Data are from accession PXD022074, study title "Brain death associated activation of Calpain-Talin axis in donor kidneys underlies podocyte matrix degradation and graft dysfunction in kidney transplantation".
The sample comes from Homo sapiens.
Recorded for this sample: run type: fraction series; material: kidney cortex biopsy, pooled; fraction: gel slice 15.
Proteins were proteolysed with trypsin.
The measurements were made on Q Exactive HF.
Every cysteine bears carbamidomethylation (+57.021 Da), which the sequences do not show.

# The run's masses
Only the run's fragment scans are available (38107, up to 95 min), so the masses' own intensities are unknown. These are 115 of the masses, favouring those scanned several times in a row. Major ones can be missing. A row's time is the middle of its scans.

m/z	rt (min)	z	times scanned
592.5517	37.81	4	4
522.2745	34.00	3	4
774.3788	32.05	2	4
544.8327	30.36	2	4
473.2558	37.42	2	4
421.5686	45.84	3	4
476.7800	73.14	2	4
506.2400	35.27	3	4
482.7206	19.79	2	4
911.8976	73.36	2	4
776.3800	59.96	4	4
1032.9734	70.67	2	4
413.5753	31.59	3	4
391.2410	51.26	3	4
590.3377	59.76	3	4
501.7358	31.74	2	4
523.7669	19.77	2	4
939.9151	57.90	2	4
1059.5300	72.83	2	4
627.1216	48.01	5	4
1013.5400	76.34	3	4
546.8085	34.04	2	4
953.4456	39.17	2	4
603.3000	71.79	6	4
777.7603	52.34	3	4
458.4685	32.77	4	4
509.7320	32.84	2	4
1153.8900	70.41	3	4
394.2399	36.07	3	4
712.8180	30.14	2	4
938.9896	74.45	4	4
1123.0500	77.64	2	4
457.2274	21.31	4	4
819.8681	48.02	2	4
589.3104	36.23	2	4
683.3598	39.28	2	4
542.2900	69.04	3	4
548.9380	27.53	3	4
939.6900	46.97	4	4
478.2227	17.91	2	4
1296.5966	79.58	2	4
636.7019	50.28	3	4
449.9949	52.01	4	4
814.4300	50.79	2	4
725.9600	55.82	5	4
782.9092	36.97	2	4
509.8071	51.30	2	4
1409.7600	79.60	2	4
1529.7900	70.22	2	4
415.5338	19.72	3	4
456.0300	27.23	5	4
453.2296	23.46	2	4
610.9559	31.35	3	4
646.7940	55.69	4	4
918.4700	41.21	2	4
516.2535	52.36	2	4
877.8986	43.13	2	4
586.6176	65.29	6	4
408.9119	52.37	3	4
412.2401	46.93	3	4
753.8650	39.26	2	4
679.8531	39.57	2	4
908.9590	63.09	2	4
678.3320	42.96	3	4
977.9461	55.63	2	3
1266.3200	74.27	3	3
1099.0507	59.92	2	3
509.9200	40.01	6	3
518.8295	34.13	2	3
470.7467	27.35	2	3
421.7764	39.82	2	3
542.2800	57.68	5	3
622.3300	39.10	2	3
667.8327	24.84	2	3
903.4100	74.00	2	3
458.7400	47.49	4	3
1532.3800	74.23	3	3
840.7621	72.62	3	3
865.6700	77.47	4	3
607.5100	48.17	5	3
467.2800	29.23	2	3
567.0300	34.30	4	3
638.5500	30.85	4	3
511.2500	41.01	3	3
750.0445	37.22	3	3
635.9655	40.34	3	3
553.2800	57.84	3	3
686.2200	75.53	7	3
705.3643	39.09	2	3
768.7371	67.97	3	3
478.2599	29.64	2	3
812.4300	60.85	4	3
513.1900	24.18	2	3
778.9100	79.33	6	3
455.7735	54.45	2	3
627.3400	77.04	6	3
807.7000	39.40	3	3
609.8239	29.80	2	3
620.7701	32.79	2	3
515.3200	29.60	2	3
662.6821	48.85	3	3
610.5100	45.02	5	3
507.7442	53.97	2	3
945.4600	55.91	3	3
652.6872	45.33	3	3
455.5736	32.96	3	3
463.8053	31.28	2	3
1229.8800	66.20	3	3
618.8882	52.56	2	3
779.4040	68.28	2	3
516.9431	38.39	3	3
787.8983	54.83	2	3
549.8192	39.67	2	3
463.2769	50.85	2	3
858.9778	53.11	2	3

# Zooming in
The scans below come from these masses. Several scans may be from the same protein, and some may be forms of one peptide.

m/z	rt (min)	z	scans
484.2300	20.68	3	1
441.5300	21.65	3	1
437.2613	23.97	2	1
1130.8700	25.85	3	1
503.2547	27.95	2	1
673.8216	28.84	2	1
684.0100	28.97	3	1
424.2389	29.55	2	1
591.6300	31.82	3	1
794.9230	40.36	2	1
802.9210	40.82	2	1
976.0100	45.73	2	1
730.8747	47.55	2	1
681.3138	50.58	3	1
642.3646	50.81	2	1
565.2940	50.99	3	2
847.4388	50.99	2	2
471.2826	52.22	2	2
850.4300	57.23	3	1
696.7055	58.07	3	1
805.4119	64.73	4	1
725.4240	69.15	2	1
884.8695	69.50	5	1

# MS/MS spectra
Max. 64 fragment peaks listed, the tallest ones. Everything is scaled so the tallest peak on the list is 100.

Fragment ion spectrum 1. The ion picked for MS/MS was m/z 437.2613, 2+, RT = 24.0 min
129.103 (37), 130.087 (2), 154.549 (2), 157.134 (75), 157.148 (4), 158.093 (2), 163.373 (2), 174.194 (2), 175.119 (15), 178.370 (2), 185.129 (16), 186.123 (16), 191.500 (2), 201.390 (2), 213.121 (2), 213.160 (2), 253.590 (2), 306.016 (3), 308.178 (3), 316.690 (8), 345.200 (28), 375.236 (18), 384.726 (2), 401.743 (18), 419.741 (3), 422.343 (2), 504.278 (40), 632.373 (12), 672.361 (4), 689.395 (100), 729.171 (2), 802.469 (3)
Peaks accounted for: {"157.134": "a2", "158.093": "y1-NH3", "175.119": "y1", "185.129": "b2", "186.123": "internal GK", "308.178": "y5-NH3 2+", "316.690": "y5 2+", "345.200": "y6 2+", "375.236": "y3", "401.743": "y7 2+", "504.278": "y4", "632.373": "y5", "672.361": "y6-NH3", "689.395": "y6"}
Match: ALGKESLR
Confidence: 99%
Source protein: Galactokinase (GALK1, P51570)

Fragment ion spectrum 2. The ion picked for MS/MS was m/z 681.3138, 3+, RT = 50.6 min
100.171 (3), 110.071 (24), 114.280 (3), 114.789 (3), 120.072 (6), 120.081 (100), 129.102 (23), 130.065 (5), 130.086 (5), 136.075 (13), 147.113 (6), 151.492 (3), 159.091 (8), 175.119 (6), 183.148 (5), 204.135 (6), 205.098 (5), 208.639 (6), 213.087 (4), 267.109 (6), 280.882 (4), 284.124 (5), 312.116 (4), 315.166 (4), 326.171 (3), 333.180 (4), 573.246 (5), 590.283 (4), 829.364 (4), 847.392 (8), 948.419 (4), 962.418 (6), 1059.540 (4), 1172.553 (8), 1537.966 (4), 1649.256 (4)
Peaks accounted for: {"110.071": "immonium H", "120.081": "immonium F", "129.102": "y1-H2O", "130.086": "y1-NH3", "147.113": "y1", "159.091": "immonium W", "204.135": "y2", "205.098": "b2", "267.109": "internal HE", "315.166": "y3-H2O", "326.171": "internal PLD", "333.180": "y3", "573.246": "y5-NH3", "590.283": "y5", "847.392": "y7", "948.419": "b17 2+", "962.418": "y8", "1172.553": "y10"}
Match: FGNDGLHEPLDWAQEEGK
Confidence: 90%
Source protein: Pseudouridylate synthase 1 homolog (PUS1, Q9Y606)

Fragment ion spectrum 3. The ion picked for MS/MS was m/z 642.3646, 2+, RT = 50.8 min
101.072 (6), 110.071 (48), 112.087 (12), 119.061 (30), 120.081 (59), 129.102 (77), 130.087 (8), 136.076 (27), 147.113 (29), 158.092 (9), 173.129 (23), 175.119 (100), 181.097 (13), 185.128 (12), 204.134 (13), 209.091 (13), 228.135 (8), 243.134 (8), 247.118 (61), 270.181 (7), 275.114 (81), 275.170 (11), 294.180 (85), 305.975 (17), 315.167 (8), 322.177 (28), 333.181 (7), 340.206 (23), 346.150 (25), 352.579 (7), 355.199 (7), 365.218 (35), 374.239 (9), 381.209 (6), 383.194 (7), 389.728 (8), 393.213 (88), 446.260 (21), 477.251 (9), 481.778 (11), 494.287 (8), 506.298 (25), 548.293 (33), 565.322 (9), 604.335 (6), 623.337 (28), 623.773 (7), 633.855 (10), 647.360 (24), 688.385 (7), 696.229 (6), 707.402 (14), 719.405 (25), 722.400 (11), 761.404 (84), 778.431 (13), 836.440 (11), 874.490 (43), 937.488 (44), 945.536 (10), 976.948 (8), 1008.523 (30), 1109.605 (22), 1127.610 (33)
Peaks accounted for: {"101.072": "immonium Q", "112.087": "immonium R-NH3", "136.076": "immonium Y", "158.092": "y1-NH3", "175.119": "y1", "181.097": "a2", "185.128": "internal LA", "209.091": "b2", "228.135": "internal LN", "294.180": "a3", "322.177": "b3", "365.218": "a4", "381.209": "y6-NH3 2+", "393.213": "b4", "446.260": "y7 2+", "477.251": "y3-NH3", "481.778": "y8 2+", "494.287": "y3", "506.298": "b5", "548.293": "y4-NH3", "565.322": "y4", "633.855": "parent-NH3 2+", "647.360": "y5-NH3", "719.405": "b7", "761.404": "y6-NH3", "778.431": "y6", "874.490": "y7-NH3", "945.536": "y8-NH3", "1109.605": "b10"}
Match: (pyro)-QPLALNVAYRR
Confidence: 99%
Source protein: Interleukin enhancer-binding factor 2 (ILF2, Q12905)

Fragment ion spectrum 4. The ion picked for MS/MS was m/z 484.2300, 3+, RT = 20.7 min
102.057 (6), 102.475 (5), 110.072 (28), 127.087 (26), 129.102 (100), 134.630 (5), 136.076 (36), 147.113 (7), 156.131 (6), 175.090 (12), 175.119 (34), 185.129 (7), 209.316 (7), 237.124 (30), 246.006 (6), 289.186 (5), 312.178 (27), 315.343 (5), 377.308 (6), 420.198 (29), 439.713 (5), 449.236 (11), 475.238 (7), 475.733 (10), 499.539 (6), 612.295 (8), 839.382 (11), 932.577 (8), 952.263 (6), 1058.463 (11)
Peaks accounted for: {"102.057": "immonium E", "110.072": "immonium H", "136.076": "immonium Y", "175.119": "y1", "312.178": "y2", "420.198": "b7 2+", "449.236": "y3", "612.295": "y4", "839.382": "b7", "1058.463": "y8"}
Match: KTYSTEEYHHR
Confidence: 99%
Source protein: Pro-cathepsin H (CTSH, P09668)

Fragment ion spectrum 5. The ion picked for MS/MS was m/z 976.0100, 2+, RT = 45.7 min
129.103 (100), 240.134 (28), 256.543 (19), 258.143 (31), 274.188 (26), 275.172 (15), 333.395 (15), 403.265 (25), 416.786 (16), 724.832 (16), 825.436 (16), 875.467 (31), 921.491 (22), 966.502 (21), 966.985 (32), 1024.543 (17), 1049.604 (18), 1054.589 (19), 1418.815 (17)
Peaks accounted for: {"129.103": "y1-H2O", "258.143": "y2-NH3", "275.172": "y2", "403.265": "y3", "875.467": "y14 2+", "921.491": "y7", "966.502": "parent-H2O 2+", "966.985": "parent-NH3 2+", "1049.604": "y8", "1418.815": "y11"}
Match: EATTEQQLKELFEKQK via the M+1 peak
Confidence: 85%
Not ruled out: none of these [15%]
Source protein: Betaine--homocysteine S-methyltransferase 1 (BHMT, Q93088)

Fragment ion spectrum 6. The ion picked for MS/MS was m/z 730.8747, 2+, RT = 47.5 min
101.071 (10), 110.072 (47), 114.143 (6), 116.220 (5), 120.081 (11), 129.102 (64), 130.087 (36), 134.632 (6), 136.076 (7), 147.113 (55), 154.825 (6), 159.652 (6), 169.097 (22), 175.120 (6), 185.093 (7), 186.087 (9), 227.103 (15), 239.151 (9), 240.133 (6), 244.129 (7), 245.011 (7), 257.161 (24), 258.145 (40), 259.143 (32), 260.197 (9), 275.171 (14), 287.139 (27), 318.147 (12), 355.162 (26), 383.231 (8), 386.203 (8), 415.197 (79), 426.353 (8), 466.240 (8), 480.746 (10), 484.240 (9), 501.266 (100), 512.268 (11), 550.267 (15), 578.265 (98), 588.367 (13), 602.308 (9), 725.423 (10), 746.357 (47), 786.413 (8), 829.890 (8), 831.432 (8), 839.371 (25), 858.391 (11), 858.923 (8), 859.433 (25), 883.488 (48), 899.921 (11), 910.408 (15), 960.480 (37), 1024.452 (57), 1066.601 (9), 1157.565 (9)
Peaks accounted for: {"101.071": "immonium Q", "129.102": "y1-H2O", "130.087": "y1-NH3", "136.076": "immonium Y", "147.113": "y1", "169.097": "internal PA", "227.103": "internal PE", "257.161": "y2-H2O", "258.145": "y2-NH3", "259.143": "a2", "275.171": "y2", "287.139": "b2", "355.162": "internal PEQ", "383.231": "internal PALT", "386.203": "y3-H2O", "415.197": "b3", "484.240": "y4-NH3", "501.266": "y4", "550.267": "a4", "578.265": "b4", "602.308": "y5", "746.357": "b6", "859.433": "b7", "883.488": "y8", "960.480": "b8"}
Match: (+26)-PYQYPALTPEQK
Confidence: 90%
Source protein: Fructose-bisphosphate aldolase A (ALDOA, P04075)

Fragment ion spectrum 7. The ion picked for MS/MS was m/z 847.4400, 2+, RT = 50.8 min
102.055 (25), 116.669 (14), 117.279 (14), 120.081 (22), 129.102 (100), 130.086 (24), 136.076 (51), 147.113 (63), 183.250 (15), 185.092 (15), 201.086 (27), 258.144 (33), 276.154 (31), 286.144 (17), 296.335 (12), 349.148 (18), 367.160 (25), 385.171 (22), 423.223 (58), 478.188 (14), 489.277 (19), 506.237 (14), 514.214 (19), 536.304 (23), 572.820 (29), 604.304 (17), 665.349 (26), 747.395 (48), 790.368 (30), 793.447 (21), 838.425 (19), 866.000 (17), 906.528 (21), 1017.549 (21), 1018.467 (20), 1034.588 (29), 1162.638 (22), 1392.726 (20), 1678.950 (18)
Peaks accounted for: {"102.055": "a1", "120.081": "immonium F", "129.102": "y1-H2O", "130.086": "y1-NH3", "147.113": "y1", "201.086": "b2", "258.144": "y2-H2O", "276.154": "y2", "385.171": "b4-H2O", "423.223": "y3", "514.214": "b5-H2O", "536.304": "y4", "572.820": "y9-H2O 2+", "665.349": "y5", "747.395": "y12 2+", "793.447": "y6", "838.425": "parent-H2O 2+", "906.528": "y7", "1017.549": "y8-NH3", "1034.588": "y8", "1162.638": "y9", "1392.726": "y11"}
Match: EATTEQQLKELFEK
Confidence: 99%
Source protein: Betaine--homocysteine S-methyltransferase 1 (BHMT, Q93088)

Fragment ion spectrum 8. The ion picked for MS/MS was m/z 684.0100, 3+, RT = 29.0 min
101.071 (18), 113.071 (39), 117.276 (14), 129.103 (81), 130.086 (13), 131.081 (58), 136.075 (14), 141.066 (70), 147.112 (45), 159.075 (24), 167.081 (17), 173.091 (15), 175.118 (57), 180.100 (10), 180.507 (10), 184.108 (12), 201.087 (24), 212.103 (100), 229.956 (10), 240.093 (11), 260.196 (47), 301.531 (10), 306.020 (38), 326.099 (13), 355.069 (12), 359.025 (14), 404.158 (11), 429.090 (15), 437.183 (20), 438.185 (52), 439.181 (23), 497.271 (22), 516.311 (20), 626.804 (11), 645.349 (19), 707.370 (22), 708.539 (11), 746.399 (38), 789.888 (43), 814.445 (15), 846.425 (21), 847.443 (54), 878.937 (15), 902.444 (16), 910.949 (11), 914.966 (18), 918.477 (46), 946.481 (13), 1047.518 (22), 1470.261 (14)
Peaks accounted for: {"101.071": "immonium Q", "129.103": "y1-H2O", "130.086": "y1-NH3", "131.081": "a2", "141.066": "b2-H2O", "147.112": "y1", "159.075": "b2", "173.091": "internal TA", "201.087": "internal AE", "212.103": "b3-H2O", "260.196": "y2", "404.158": "internal M(ox)QQ", "516.311": "y4", "645.349": "y5", "707.370": "y12-H2O 2+", "746.399": "y6", "789.888": "y13 2+", "846.425": "y14 2+", "847.443": "y7", "902.444": "y15-NH3 2+", "910.949": "y15 2+", "918.477": "y8", "946.481": "y16 2+", "1047.518": "y9"}
Match: GTAELM(ox)QQKEATTEQQLK
Confidence: 99%
Source protein: Betaine--homocysteine S-methyltransferase 1 (BHMT, Q93088)

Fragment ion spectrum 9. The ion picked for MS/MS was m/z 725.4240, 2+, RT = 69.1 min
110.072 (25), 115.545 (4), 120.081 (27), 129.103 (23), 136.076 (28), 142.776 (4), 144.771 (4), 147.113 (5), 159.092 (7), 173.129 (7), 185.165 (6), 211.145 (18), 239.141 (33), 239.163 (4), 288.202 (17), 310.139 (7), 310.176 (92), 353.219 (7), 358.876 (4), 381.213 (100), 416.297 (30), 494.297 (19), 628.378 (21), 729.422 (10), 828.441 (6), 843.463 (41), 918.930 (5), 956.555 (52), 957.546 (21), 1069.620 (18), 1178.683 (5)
Peaks accounted for: {"129.103": "y1-H2O", "136.076": "immonium Y", "147.113": "y1", "310.176": "y2", "381.213": "y3", "494.297": "y4", "1069.620": "b10", "1178.683": "y10"}
Match: LASKKAVEELAYK
Confidence: 90%
Source protein: BUD13 homolog (BUD13, Q9BRD0)

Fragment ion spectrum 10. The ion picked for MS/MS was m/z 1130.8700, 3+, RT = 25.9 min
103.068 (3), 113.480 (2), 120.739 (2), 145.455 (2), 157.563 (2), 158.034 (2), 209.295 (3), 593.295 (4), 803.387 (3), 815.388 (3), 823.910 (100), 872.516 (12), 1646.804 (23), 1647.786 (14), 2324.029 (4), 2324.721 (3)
Peaks accounted for: -
Match: unassigned

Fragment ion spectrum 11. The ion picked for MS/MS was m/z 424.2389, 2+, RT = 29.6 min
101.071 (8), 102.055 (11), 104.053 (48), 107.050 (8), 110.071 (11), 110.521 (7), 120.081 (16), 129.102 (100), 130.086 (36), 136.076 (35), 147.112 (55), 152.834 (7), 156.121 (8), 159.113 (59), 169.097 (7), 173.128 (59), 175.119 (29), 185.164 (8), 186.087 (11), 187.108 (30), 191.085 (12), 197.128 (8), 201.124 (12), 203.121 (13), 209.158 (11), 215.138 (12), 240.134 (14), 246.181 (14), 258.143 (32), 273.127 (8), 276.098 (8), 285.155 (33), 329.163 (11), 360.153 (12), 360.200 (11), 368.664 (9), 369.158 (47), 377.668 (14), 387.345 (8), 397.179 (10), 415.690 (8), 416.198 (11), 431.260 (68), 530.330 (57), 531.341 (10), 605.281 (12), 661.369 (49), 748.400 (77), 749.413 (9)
Peaks accounted for: {"101.071": "immonium Q", "104.053": "immonium M", "129.102": "y1-H2O", "130.086": "y1-NH3", "147.112": "y1", "159.113": "a2", "169.097": "b2-H2O", "186.087": "internal GQ", "187.108": "b2", "246.181": "y2", "285.155": "internal VGQ", "416.198": "internal MVGQ", "431.260": "y4", "530.330": "y5", "661.369": "y6", "748.400": "y7"}
Match: VSMVGQVK
Confidence: 99%
Source protein: Protein phosphatase methylesterase 1 (PPME1, Q9Y570)

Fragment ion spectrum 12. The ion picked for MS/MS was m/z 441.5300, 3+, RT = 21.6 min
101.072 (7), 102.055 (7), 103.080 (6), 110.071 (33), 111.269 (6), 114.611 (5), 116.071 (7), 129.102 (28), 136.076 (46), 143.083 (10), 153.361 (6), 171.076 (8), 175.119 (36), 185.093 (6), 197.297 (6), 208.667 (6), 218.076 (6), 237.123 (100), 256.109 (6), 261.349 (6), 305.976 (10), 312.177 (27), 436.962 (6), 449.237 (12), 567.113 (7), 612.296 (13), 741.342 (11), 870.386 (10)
Against scan 4, this peptide measures about 128.10 Da lighter. Recurring here: scan 4's y1, y2, y3 and y4.
Peaks accounted for: {"102.055": "immonium E", "110.071": "immonium H", "136.076": "immonium Y", "175.119": "y1", "237.123": "a2", "312.177": "y2", "449.237": "y3", "612.296": "y4", "741.342": "y5", "870.386": "y6"}
Match: TYSTEEYHHR
Confidence: 99%
Source protein: Pro-cathepsin H (CTSH, P09668)

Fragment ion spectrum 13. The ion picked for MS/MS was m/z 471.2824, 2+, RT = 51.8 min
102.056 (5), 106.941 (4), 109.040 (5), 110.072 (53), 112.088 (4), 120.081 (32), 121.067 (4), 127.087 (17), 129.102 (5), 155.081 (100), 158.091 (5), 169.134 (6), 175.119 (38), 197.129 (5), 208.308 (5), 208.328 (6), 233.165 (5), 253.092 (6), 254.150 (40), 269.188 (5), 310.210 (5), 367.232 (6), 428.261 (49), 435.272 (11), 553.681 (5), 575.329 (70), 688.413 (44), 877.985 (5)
Peaks accounted for: {"112.088": "immonium R-NH3", "158.091": "y1-NH3", "169.134": "a2", "175.119": "y1", "197.129": "b2", "254.150": "b3", "367.232": "b4", "575.329": "y5", "688.413": "y6"}
Match: VPGLAKNSR
Confidence: 95%
Source protein: Taperin (TPRN, Q4KMQ1)

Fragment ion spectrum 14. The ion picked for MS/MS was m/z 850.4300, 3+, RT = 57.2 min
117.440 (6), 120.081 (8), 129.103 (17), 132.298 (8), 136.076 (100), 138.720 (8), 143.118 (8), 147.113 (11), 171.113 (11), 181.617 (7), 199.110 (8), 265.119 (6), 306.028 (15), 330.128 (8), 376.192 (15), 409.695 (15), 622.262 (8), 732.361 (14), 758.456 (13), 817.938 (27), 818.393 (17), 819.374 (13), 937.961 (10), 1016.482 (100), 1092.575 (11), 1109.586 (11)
Peaks accounted for: {"120.081": "immonium F", "136.076": "immonium Y", "171.113": "internal PT-CO", "199.110": "internal PT", "265.119": "internal YT", "376.192": "y3", "409.695": "y7 2+", "622.262": "y5", "758.456": "b6", "818.393": "y7", "1016.482": "y9", "1092.575": "b9-NH3", "1109.586": "b9"}
Match: IIDRLFSYTYSTAPTPVMDNSR via the M+2 peak
Confidence: 90%
Source protein: [Pyruvate dehydrogenase (acetyl-transferring)] kinase isozyme 4, mitochondrial (PDK4, Q16654)

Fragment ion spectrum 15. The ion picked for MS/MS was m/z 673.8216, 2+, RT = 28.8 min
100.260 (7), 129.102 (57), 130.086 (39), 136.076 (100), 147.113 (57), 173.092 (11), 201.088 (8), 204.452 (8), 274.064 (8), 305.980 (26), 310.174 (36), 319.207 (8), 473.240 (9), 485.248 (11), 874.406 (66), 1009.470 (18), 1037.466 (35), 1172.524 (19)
Peaks accounted for: {"129.102": "y1-H2O", "130.086": "y1-NH3", "136.076": "immonium Y", "147.113": "y1", "173.092": "a2", "201.088": "b2", "310.174": "y2", "473.240": "y3", "485.248": "b5", "874.406": "b8", "1009.470": "a9", "1037.466": "b9"}
Match: AEAGRPYEYYK
Confidence: 99%
Source protein: Ephrin-B1 (EFNB1, P98172)

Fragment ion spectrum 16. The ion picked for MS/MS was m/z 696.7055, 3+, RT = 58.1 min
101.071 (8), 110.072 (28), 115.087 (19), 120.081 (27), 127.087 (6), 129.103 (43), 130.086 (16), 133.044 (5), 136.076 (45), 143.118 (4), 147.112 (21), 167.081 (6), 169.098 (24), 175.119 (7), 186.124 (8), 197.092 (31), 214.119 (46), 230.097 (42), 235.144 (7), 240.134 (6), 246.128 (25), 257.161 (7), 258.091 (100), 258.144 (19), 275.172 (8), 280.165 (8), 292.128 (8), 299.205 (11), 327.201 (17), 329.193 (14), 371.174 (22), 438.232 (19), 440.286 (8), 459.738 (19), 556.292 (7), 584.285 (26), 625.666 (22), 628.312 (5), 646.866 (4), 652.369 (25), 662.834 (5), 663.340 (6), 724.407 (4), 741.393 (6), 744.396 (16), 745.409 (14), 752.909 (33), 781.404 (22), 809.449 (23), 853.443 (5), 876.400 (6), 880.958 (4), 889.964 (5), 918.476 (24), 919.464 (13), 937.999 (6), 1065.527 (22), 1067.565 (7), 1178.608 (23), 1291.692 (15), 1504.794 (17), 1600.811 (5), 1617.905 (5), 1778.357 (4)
Peaks accounted for: {"101.071": "immonium Q", "110.072": "immonium H", "120.081": "immonium F", "129.103": "y1-H2O", "130.086": "y1-NH3", "133.044": "immonium C(cam)", "136.076": "immonium Y", "147.112": "y1", "186.124": "a2", "197.092": "b2-NH3", "214.119": "b2", "230.097": "internal PC-CO", "257.161": "y2-H2O", "258.091": "internal PC", "258.144": "y2-NH3", "275.172": "y2", "292.128": "internal YQ", "327.201": "internal IGGV", "371.174": "internal PCI", "438.232": "y3", "459.738": "y7 2+", "556.292": "a5", "584.285": "b5", "625.666": "y16 3+", "652.369": "y5", "724.407": "y12 2+", "744.396": "y13-NH3 2+", "752.909": "y13 2+", "781.404": "y6", "809.449": "y14 2+", "880.958": "y15-NH3 2+", "918.476": "y7", "937.999": "y16 2+", "1065.527": "y8", "1178.608": "y9", "1291.692": "y10", "1504.794": "y13", "1617.905": "y14"}
Match: VNPCIGGVILFHETLYQK
Confidence: 99%
Source protein: Fructose-bisphosphate aldolase A (ALDOA, P04075)

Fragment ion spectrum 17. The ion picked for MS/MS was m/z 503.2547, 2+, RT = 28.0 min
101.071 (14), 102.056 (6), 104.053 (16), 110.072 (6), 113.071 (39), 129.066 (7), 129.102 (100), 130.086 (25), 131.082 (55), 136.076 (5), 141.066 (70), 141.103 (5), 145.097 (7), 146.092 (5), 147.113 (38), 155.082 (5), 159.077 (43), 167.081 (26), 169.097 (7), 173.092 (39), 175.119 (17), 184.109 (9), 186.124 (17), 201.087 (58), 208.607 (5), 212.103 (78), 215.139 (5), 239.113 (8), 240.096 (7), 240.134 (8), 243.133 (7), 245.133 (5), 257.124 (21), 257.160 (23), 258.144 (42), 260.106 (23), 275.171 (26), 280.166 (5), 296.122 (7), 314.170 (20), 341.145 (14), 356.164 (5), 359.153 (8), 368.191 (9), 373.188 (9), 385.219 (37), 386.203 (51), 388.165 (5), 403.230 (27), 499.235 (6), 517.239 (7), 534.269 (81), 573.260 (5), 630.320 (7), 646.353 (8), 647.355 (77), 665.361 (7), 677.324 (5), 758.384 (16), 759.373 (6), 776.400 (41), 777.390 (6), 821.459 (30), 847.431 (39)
Peaks accounted for: {"101.071": "immonium Q", "102.056": "immonium E", "104.053": "immonium M", "129.102": "y1-H2O", "130.086": "y1-NH3", "131.082": "a2", "141.066": "b2-H2O", "145.097": "internal TA-CO", "147.113": "y1", "155.082": "internal TA-H2O", "159.077": "b2", "173.092": "internal TA", "201.087": "internal AE", "212.103": "b3-H2O", "215.139": "internal EL-CO", "243.133": "internal EL", "245.133": "internal LM", "257.124": "internal QQ", "257.160": "y2-H2O", "258.144": "y2-NH3", "260.106": "internal MQ", "275.171": "y2", "314.170": "internal AEL", "341.145": "b4-H2O", "359.153": "b4", "373.188": "internal LMQ", "385.219": "y3-H2O", "386.203": "y3-NH3", "388.165": "internal MQQ", "403.230": "y3", "517.239": "y4-NH3", "534.269": "y4", "647.355": "y5", "758.384": "y6-H2O", "759.373": "y6-NH3", "776.400": "y6", "847.431": "y7"}
Match: GTAELMQQK
Confidence: 99%
Source protein: Betaine--homocysteine S-methyltransferase 1 (BHMT, Q93088)

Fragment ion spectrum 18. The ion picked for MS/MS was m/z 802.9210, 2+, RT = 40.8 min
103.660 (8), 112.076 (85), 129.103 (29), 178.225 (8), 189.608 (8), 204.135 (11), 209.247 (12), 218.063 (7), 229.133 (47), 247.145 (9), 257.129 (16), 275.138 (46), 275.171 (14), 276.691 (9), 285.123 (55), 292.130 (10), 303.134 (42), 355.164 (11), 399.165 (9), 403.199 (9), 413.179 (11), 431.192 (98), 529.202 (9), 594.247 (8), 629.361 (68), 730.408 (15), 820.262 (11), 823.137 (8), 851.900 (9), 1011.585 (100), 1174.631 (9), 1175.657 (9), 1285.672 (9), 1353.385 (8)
Peaks accounted for: {"112.076": "a1", "129.103": "y1-H2O", "275.138": "a2", "285.123": "b2-H2O", "292.130": "internal YQ", "303.134": "b2", "355.164": "internal PEQ", "403.199": "a3", "413.179": "b3-H2O", "431.192": "b3", "629.361": "y5", "730.408": "y6", "1011.585": "y9", "1285.672": "y11-NH3"}
Match: (ac)-PYQYPALTPEQKK
Confidence: 90%
Source protein: Fructose-bisphosphate aldolase A (ALDOA, P04075)

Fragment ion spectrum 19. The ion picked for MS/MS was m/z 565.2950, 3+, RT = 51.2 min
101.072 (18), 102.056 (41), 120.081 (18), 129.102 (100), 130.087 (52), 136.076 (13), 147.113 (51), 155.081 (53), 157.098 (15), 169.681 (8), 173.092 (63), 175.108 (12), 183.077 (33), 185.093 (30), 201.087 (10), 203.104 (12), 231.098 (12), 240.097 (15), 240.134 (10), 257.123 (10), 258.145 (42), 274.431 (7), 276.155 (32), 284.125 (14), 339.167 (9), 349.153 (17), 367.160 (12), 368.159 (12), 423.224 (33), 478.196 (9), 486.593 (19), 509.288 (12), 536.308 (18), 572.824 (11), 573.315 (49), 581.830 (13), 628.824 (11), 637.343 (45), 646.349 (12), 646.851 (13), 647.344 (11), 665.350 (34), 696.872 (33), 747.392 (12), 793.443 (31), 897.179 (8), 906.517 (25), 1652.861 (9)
Same neutral mass as scan 7, in a different charge state and at about the same time. Recurring here: scan 7's y1, y2, y3, y4, y5, y6, y7 and y12 2+.
Peaks accounted for: {"101.072": "immonium Q", "102.056": "a1", "120.081": "immonium F", "129.102": "y1-H2O", "130.087": "y1-NH3", "147.113": "y1", "173.092": "a2", "175.108": "internal TT-CO", "183.077": "b2-H2O", "185.093": "internal TT-H2O", "201.087": "b2", "203.104": "internal TT", "231.098": "internal TE", "257.123": "internal QQ", "258.145": "y2-H2O", "276.155": "y2", "284.125": "b3-H2O", "423.224": "y3", "509.288": "y8-NH3 2+", "536.308": "y4", "572.824": "y9-H2O 2+", "573.315": "y9-NH3 2+", "581.830": "y9 2+", "637.343": "y10-H2O 2+", "646.349": "y10 2+", "646.851": "y10 2+ 13C", "647.344": "y5-H2O", "665.350": "y5", "696.872": "y11 2+", "747.392": "y12 2+", "793.443": "y6", "906.517": "y7"}
Match: EATTEQQLKELFEK
Confidence: 99%
Source protein: Betaine--homocysteine S-methyltransferase 1 (BHMT, Q93088)

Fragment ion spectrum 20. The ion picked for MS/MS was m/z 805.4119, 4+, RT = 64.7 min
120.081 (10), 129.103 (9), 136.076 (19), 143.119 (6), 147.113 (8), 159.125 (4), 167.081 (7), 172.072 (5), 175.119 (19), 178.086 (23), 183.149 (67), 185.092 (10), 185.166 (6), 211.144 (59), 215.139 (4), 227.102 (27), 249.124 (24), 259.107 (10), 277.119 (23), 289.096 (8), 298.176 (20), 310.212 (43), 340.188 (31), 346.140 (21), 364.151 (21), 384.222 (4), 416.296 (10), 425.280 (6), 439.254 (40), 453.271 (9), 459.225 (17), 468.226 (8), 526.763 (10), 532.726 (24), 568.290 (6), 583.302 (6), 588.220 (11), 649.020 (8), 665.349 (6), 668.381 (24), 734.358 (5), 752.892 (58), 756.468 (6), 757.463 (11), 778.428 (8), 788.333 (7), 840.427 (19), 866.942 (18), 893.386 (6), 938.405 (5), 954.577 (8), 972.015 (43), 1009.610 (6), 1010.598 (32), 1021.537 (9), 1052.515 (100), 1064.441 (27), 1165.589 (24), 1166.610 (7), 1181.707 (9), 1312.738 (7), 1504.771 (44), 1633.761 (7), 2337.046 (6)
Peaks accounted for: {"136.076": "immonium Y", "172.072": "internal NG", "175.119": "y1", "178.086": "a1", "183.149": "internal PI-CO", "211.144": "internal PI", "227.102": "internal EP", "249.124": "a2", "259.107": "b2-H2O", "277.119": "b2", "289.096": "internal CQ", "310.212": "internal IVP", "340.188": "internal PEI", "346.140": "b3-H2O", "364.151": "b3", "384.222": "internal NGIV", "416.296": "y3", "439.254": "internal PIVE", "453.271": "internal PEIL", "459.225": "b4-H2O", "526.763": "y9 2+", "583.302": "y10 2+", "665.349": "internal PIVEPE", "668.381": "y5", "752.892": "y13 2+", "840.427": "y7", "866.942": "y15 2+", "893.386": "b7", "972.015": "y17 2+", "1021.537": "y18 2+", "1052.515": "y9", "1064.441": "b9", "1165.589": "y10", "1504.771": "y13"}
Match: (ac)-YASICQQNGIVPIVEPEILPDGDHDLKR
Confidence: 85%
Not ruled out: none of these [15%]
Source protein: Fructose-bisphosphate aldolase A (ALDOA, P04075) (or a close relative)

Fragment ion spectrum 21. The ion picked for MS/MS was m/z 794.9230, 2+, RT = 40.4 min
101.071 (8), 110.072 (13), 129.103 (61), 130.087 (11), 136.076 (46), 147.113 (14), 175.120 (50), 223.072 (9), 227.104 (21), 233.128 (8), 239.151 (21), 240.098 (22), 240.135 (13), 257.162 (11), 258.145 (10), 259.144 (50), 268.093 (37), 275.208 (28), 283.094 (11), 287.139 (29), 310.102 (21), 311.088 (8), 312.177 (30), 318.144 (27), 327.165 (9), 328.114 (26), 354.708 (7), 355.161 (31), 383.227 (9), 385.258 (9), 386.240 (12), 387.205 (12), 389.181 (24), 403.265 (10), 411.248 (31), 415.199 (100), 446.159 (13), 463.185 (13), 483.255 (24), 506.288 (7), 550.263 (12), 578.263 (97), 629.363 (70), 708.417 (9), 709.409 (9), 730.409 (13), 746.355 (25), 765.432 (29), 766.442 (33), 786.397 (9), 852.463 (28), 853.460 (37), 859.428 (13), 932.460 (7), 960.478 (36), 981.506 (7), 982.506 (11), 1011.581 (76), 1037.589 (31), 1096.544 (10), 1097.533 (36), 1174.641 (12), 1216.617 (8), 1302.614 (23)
Relative to scan 6, this peptide measures about 128.10 Da heavier. Recurring here: scan 6's b2, b3, b4, b6, b7, b8 and y1. Moved by the same mass: scan 6's y2 to 403.265 (y3 here), y4 to 629.363 (y5 here), y5 to 730.409 (y6 here), y8 to 1011.581 (y9 here).
Peaks accounted for: {"101.071": "immonium Q", "129.103": "y1-H2O", "130.087": "y1-NH3", "136.076": "immonium Y", "147.113": "y1", "227.104": "internal PE", "257.162": "internal QK", "259.144": "a2", "275.208": "y2", "287.139": "b2", "355.161": "internal PEQ", "383.227": "internal PALT", "385.258": "y3-H2O", "386.240": "y3-NH3", "387.205": "a3", "389.181": "internal QYP", "403.265": "y3", "415.199": "b3", "483.255": "internal PEQK", "506.288": "y9 2+", "550.263": "a4", "578.263": "b4", "629.363": "y5", "730.409": "y6", "746.355": "b6", "786.397": "parent-NH3 2+", "859.428": "b7", "960.478": "b8", "1011.581": "y9", "1174.641": "y10"}
Match: (+26)-PYQYPALTPEQKK
Confidence: 90%
Source protein: Fructose-bisphosphate aldolase A (ALDOA, P04075)

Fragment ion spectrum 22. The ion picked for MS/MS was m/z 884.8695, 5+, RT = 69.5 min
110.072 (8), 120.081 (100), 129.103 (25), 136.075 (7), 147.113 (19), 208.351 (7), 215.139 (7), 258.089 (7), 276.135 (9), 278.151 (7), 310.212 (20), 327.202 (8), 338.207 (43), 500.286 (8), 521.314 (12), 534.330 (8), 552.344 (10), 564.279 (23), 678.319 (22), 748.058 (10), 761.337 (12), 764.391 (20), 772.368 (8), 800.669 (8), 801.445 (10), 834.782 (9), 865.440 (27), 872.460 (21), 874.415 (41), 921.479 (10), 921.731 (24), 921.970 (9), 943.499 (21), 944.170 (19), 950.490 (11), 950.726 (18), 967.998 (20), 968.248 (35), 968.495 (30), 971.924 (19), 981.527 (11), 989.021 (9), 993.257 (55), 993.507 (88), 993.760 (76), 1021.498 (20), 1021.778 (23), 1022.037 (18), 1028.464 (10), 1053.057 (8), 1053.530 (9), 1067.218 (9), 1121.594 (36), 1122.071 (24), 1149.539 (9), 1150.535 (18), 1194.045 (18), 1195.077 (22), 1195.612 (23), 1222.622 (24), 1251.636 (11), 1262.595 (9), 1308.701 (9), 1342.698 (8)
Peaks accounted for: {"110.072": "immonium H", "120.081": "immonium F", "129.103": "y1-H2O", "136.075": "immonium Y", "147.113": "y1", "310.212": "a3", "327.202": "internal IGGV", "338.207": "b3", "521.314": "y9 2+", "534.330": "b5-H2O", "552.344": "b5", "748.058": "y19 3+", "834.782": "y21 3+", "872.460": "y22 3+", "943.499": "y25 3+", "1053.057": "y18 2+", "1121.594": "y19 2+", "1222.622": "b11", "1251.636": "y21 2+", "1342.698": "y12"}
Match: Q(-nh3)LLLTADDRVNPCIGGVILFHETLYQKADDGRPFPQVIK
Confidence: 35%
Not ruled out: none of these [65%]
Source protein: Fructose-bisphosphate aldolase A (ALDOA, P04075), if the peptide is right

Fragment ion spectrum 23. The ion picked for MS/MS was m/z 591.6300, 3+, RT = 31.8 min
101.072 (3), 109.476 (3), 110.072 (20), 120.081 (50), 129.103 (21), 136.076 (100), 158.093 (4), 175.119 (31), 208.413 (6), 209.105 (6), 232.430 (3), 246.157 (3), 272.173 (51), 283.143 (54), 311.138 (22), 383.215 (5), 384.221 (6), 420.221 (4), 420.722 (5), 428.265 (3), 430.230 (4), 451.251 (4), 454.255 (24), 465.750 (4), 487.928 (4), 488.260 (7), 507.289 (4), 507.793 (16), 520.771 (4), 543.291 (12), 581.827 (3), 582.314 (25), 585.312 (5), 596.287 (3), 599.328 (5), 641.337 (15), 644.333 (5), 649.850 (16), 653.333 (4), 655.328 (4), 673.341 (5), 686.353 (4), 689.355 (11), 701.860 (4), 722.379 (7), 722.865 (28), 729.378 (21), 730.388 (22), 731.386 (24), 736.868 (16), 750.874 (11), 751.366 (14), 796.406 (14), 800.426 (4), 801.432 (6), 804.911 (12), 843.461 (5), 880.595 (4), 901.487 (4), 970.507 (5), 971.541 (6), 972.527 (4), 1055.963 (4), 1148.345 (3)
Peaks accounted for: {"120.081": "immonium F", "136.076": "immonium Y", "158.093": "y1-NH3", "175.119": "y1", "272.173": "y2", "283.143": "a2", "311.138": "b2", "454.255": "y8-NH3 2+", "487.928": "y13 3+", "488.260": "y13 3+ 13C", "599.328": "y11 2+", "641.337": "y12-NH3 2+", "649.850": "y12 2+", "686.353": "b12 2+", "722.379": "y13-H2O 2+", "722.865": "y13-NH3 2+", "731.386": "y13 2+", "750.874": "b13 2+", "796.406": "y14-NH3 2+", "804.911": "y14 2+"}
Match: YFYTSVSRPGRGEPR via the M+1 peak
Confidence: 80%
Not ruled out: none of these [20%]

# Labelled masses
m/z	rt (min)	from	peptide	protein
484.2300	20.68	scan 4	KTYSTEEYHHR	CTSH
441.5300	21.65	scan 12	TYSTEEYHHR	CTSH
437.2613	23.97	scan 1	ALGKESLR	GALK1
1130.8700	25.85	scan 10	unknown	-
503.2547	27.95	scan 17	GTAELMQQK	BHMT
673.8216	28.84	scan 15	AEAGRPYEYYK	EFNB1
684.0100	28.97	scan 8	GTAELM(ox)QQKEATTEQQLK	BHMT
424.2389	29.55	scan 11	VSMVGQVK	PPME1
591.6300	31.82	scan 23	YFYTSVSRPGRGEPR via the M+1 peak (uncertain)	-
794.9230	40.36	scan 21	(+26)-PYQYPALTPEQKK	ALDOA
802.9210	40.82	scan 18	(ac)-PYQYPALTPEQKK	ALDOA
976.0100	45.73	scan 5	EATTEQQLKELFEKQK via the M+1 peak	BHMT
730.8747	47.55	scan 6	(+26)-PYQYPALTPEQK	ALDOA
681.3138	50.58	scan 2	FGNDGLHEPLDWAQEEGK	PUS1
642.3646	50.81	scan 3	(pyro)-QPLALNVAYRR	ILF2
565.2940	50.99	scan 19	EATTEQQLKELFEK	BHMT
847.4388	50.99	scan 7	EATTEQQLKELFEK	BHMT
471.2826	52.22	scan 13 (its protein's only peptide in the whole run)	VPGLAKNSR	TPRN (rests on one peptide)
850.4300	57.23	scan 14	IIDRLFSYTYSTAPTPVMDNSR via the M+2 peak	PDK4
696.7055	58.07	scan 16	VNPCIGGVILFHETLYQK	ALDOA
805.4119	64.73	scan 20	(ac)-YASICQQNGIVPIVEPEILPDGDHDLKR	ALDOA (or a close relative)
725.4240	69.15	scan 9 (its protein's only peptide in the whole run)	LASKKAVEELAYK	BUD13 (rests on one peptide)
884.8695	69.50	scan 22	Q(-nh3)LLLTADDRVNPCIGGVILFHETLYQKADDGRPFPQVIK (only a guess)	ALDOA, if the peptide is right

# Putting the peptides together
- Scans 4 and 12: 2 peptides of Pro-cathepsin H (CTSH, P09668). These scans cover residues 44-54 of its 335 residues.
- Scans 5, 7, 8, 17 and 19: 4 peptides of Betaine--homocysteine S-methyltransferase 1 (BHMT, Q93088). These scans cover residues 378-402 of its 406 residues.
- Scans 6, 16, 18, 20 and 21: 4 peptides of Fructose-bisphosphate aldolase A (ALDOA, P04075). These scans cover residues 2-14, 70-87 and 174-201 of its 364 residues. 1 of the peptides could also come from a close relative. Scan 22 may belong here too.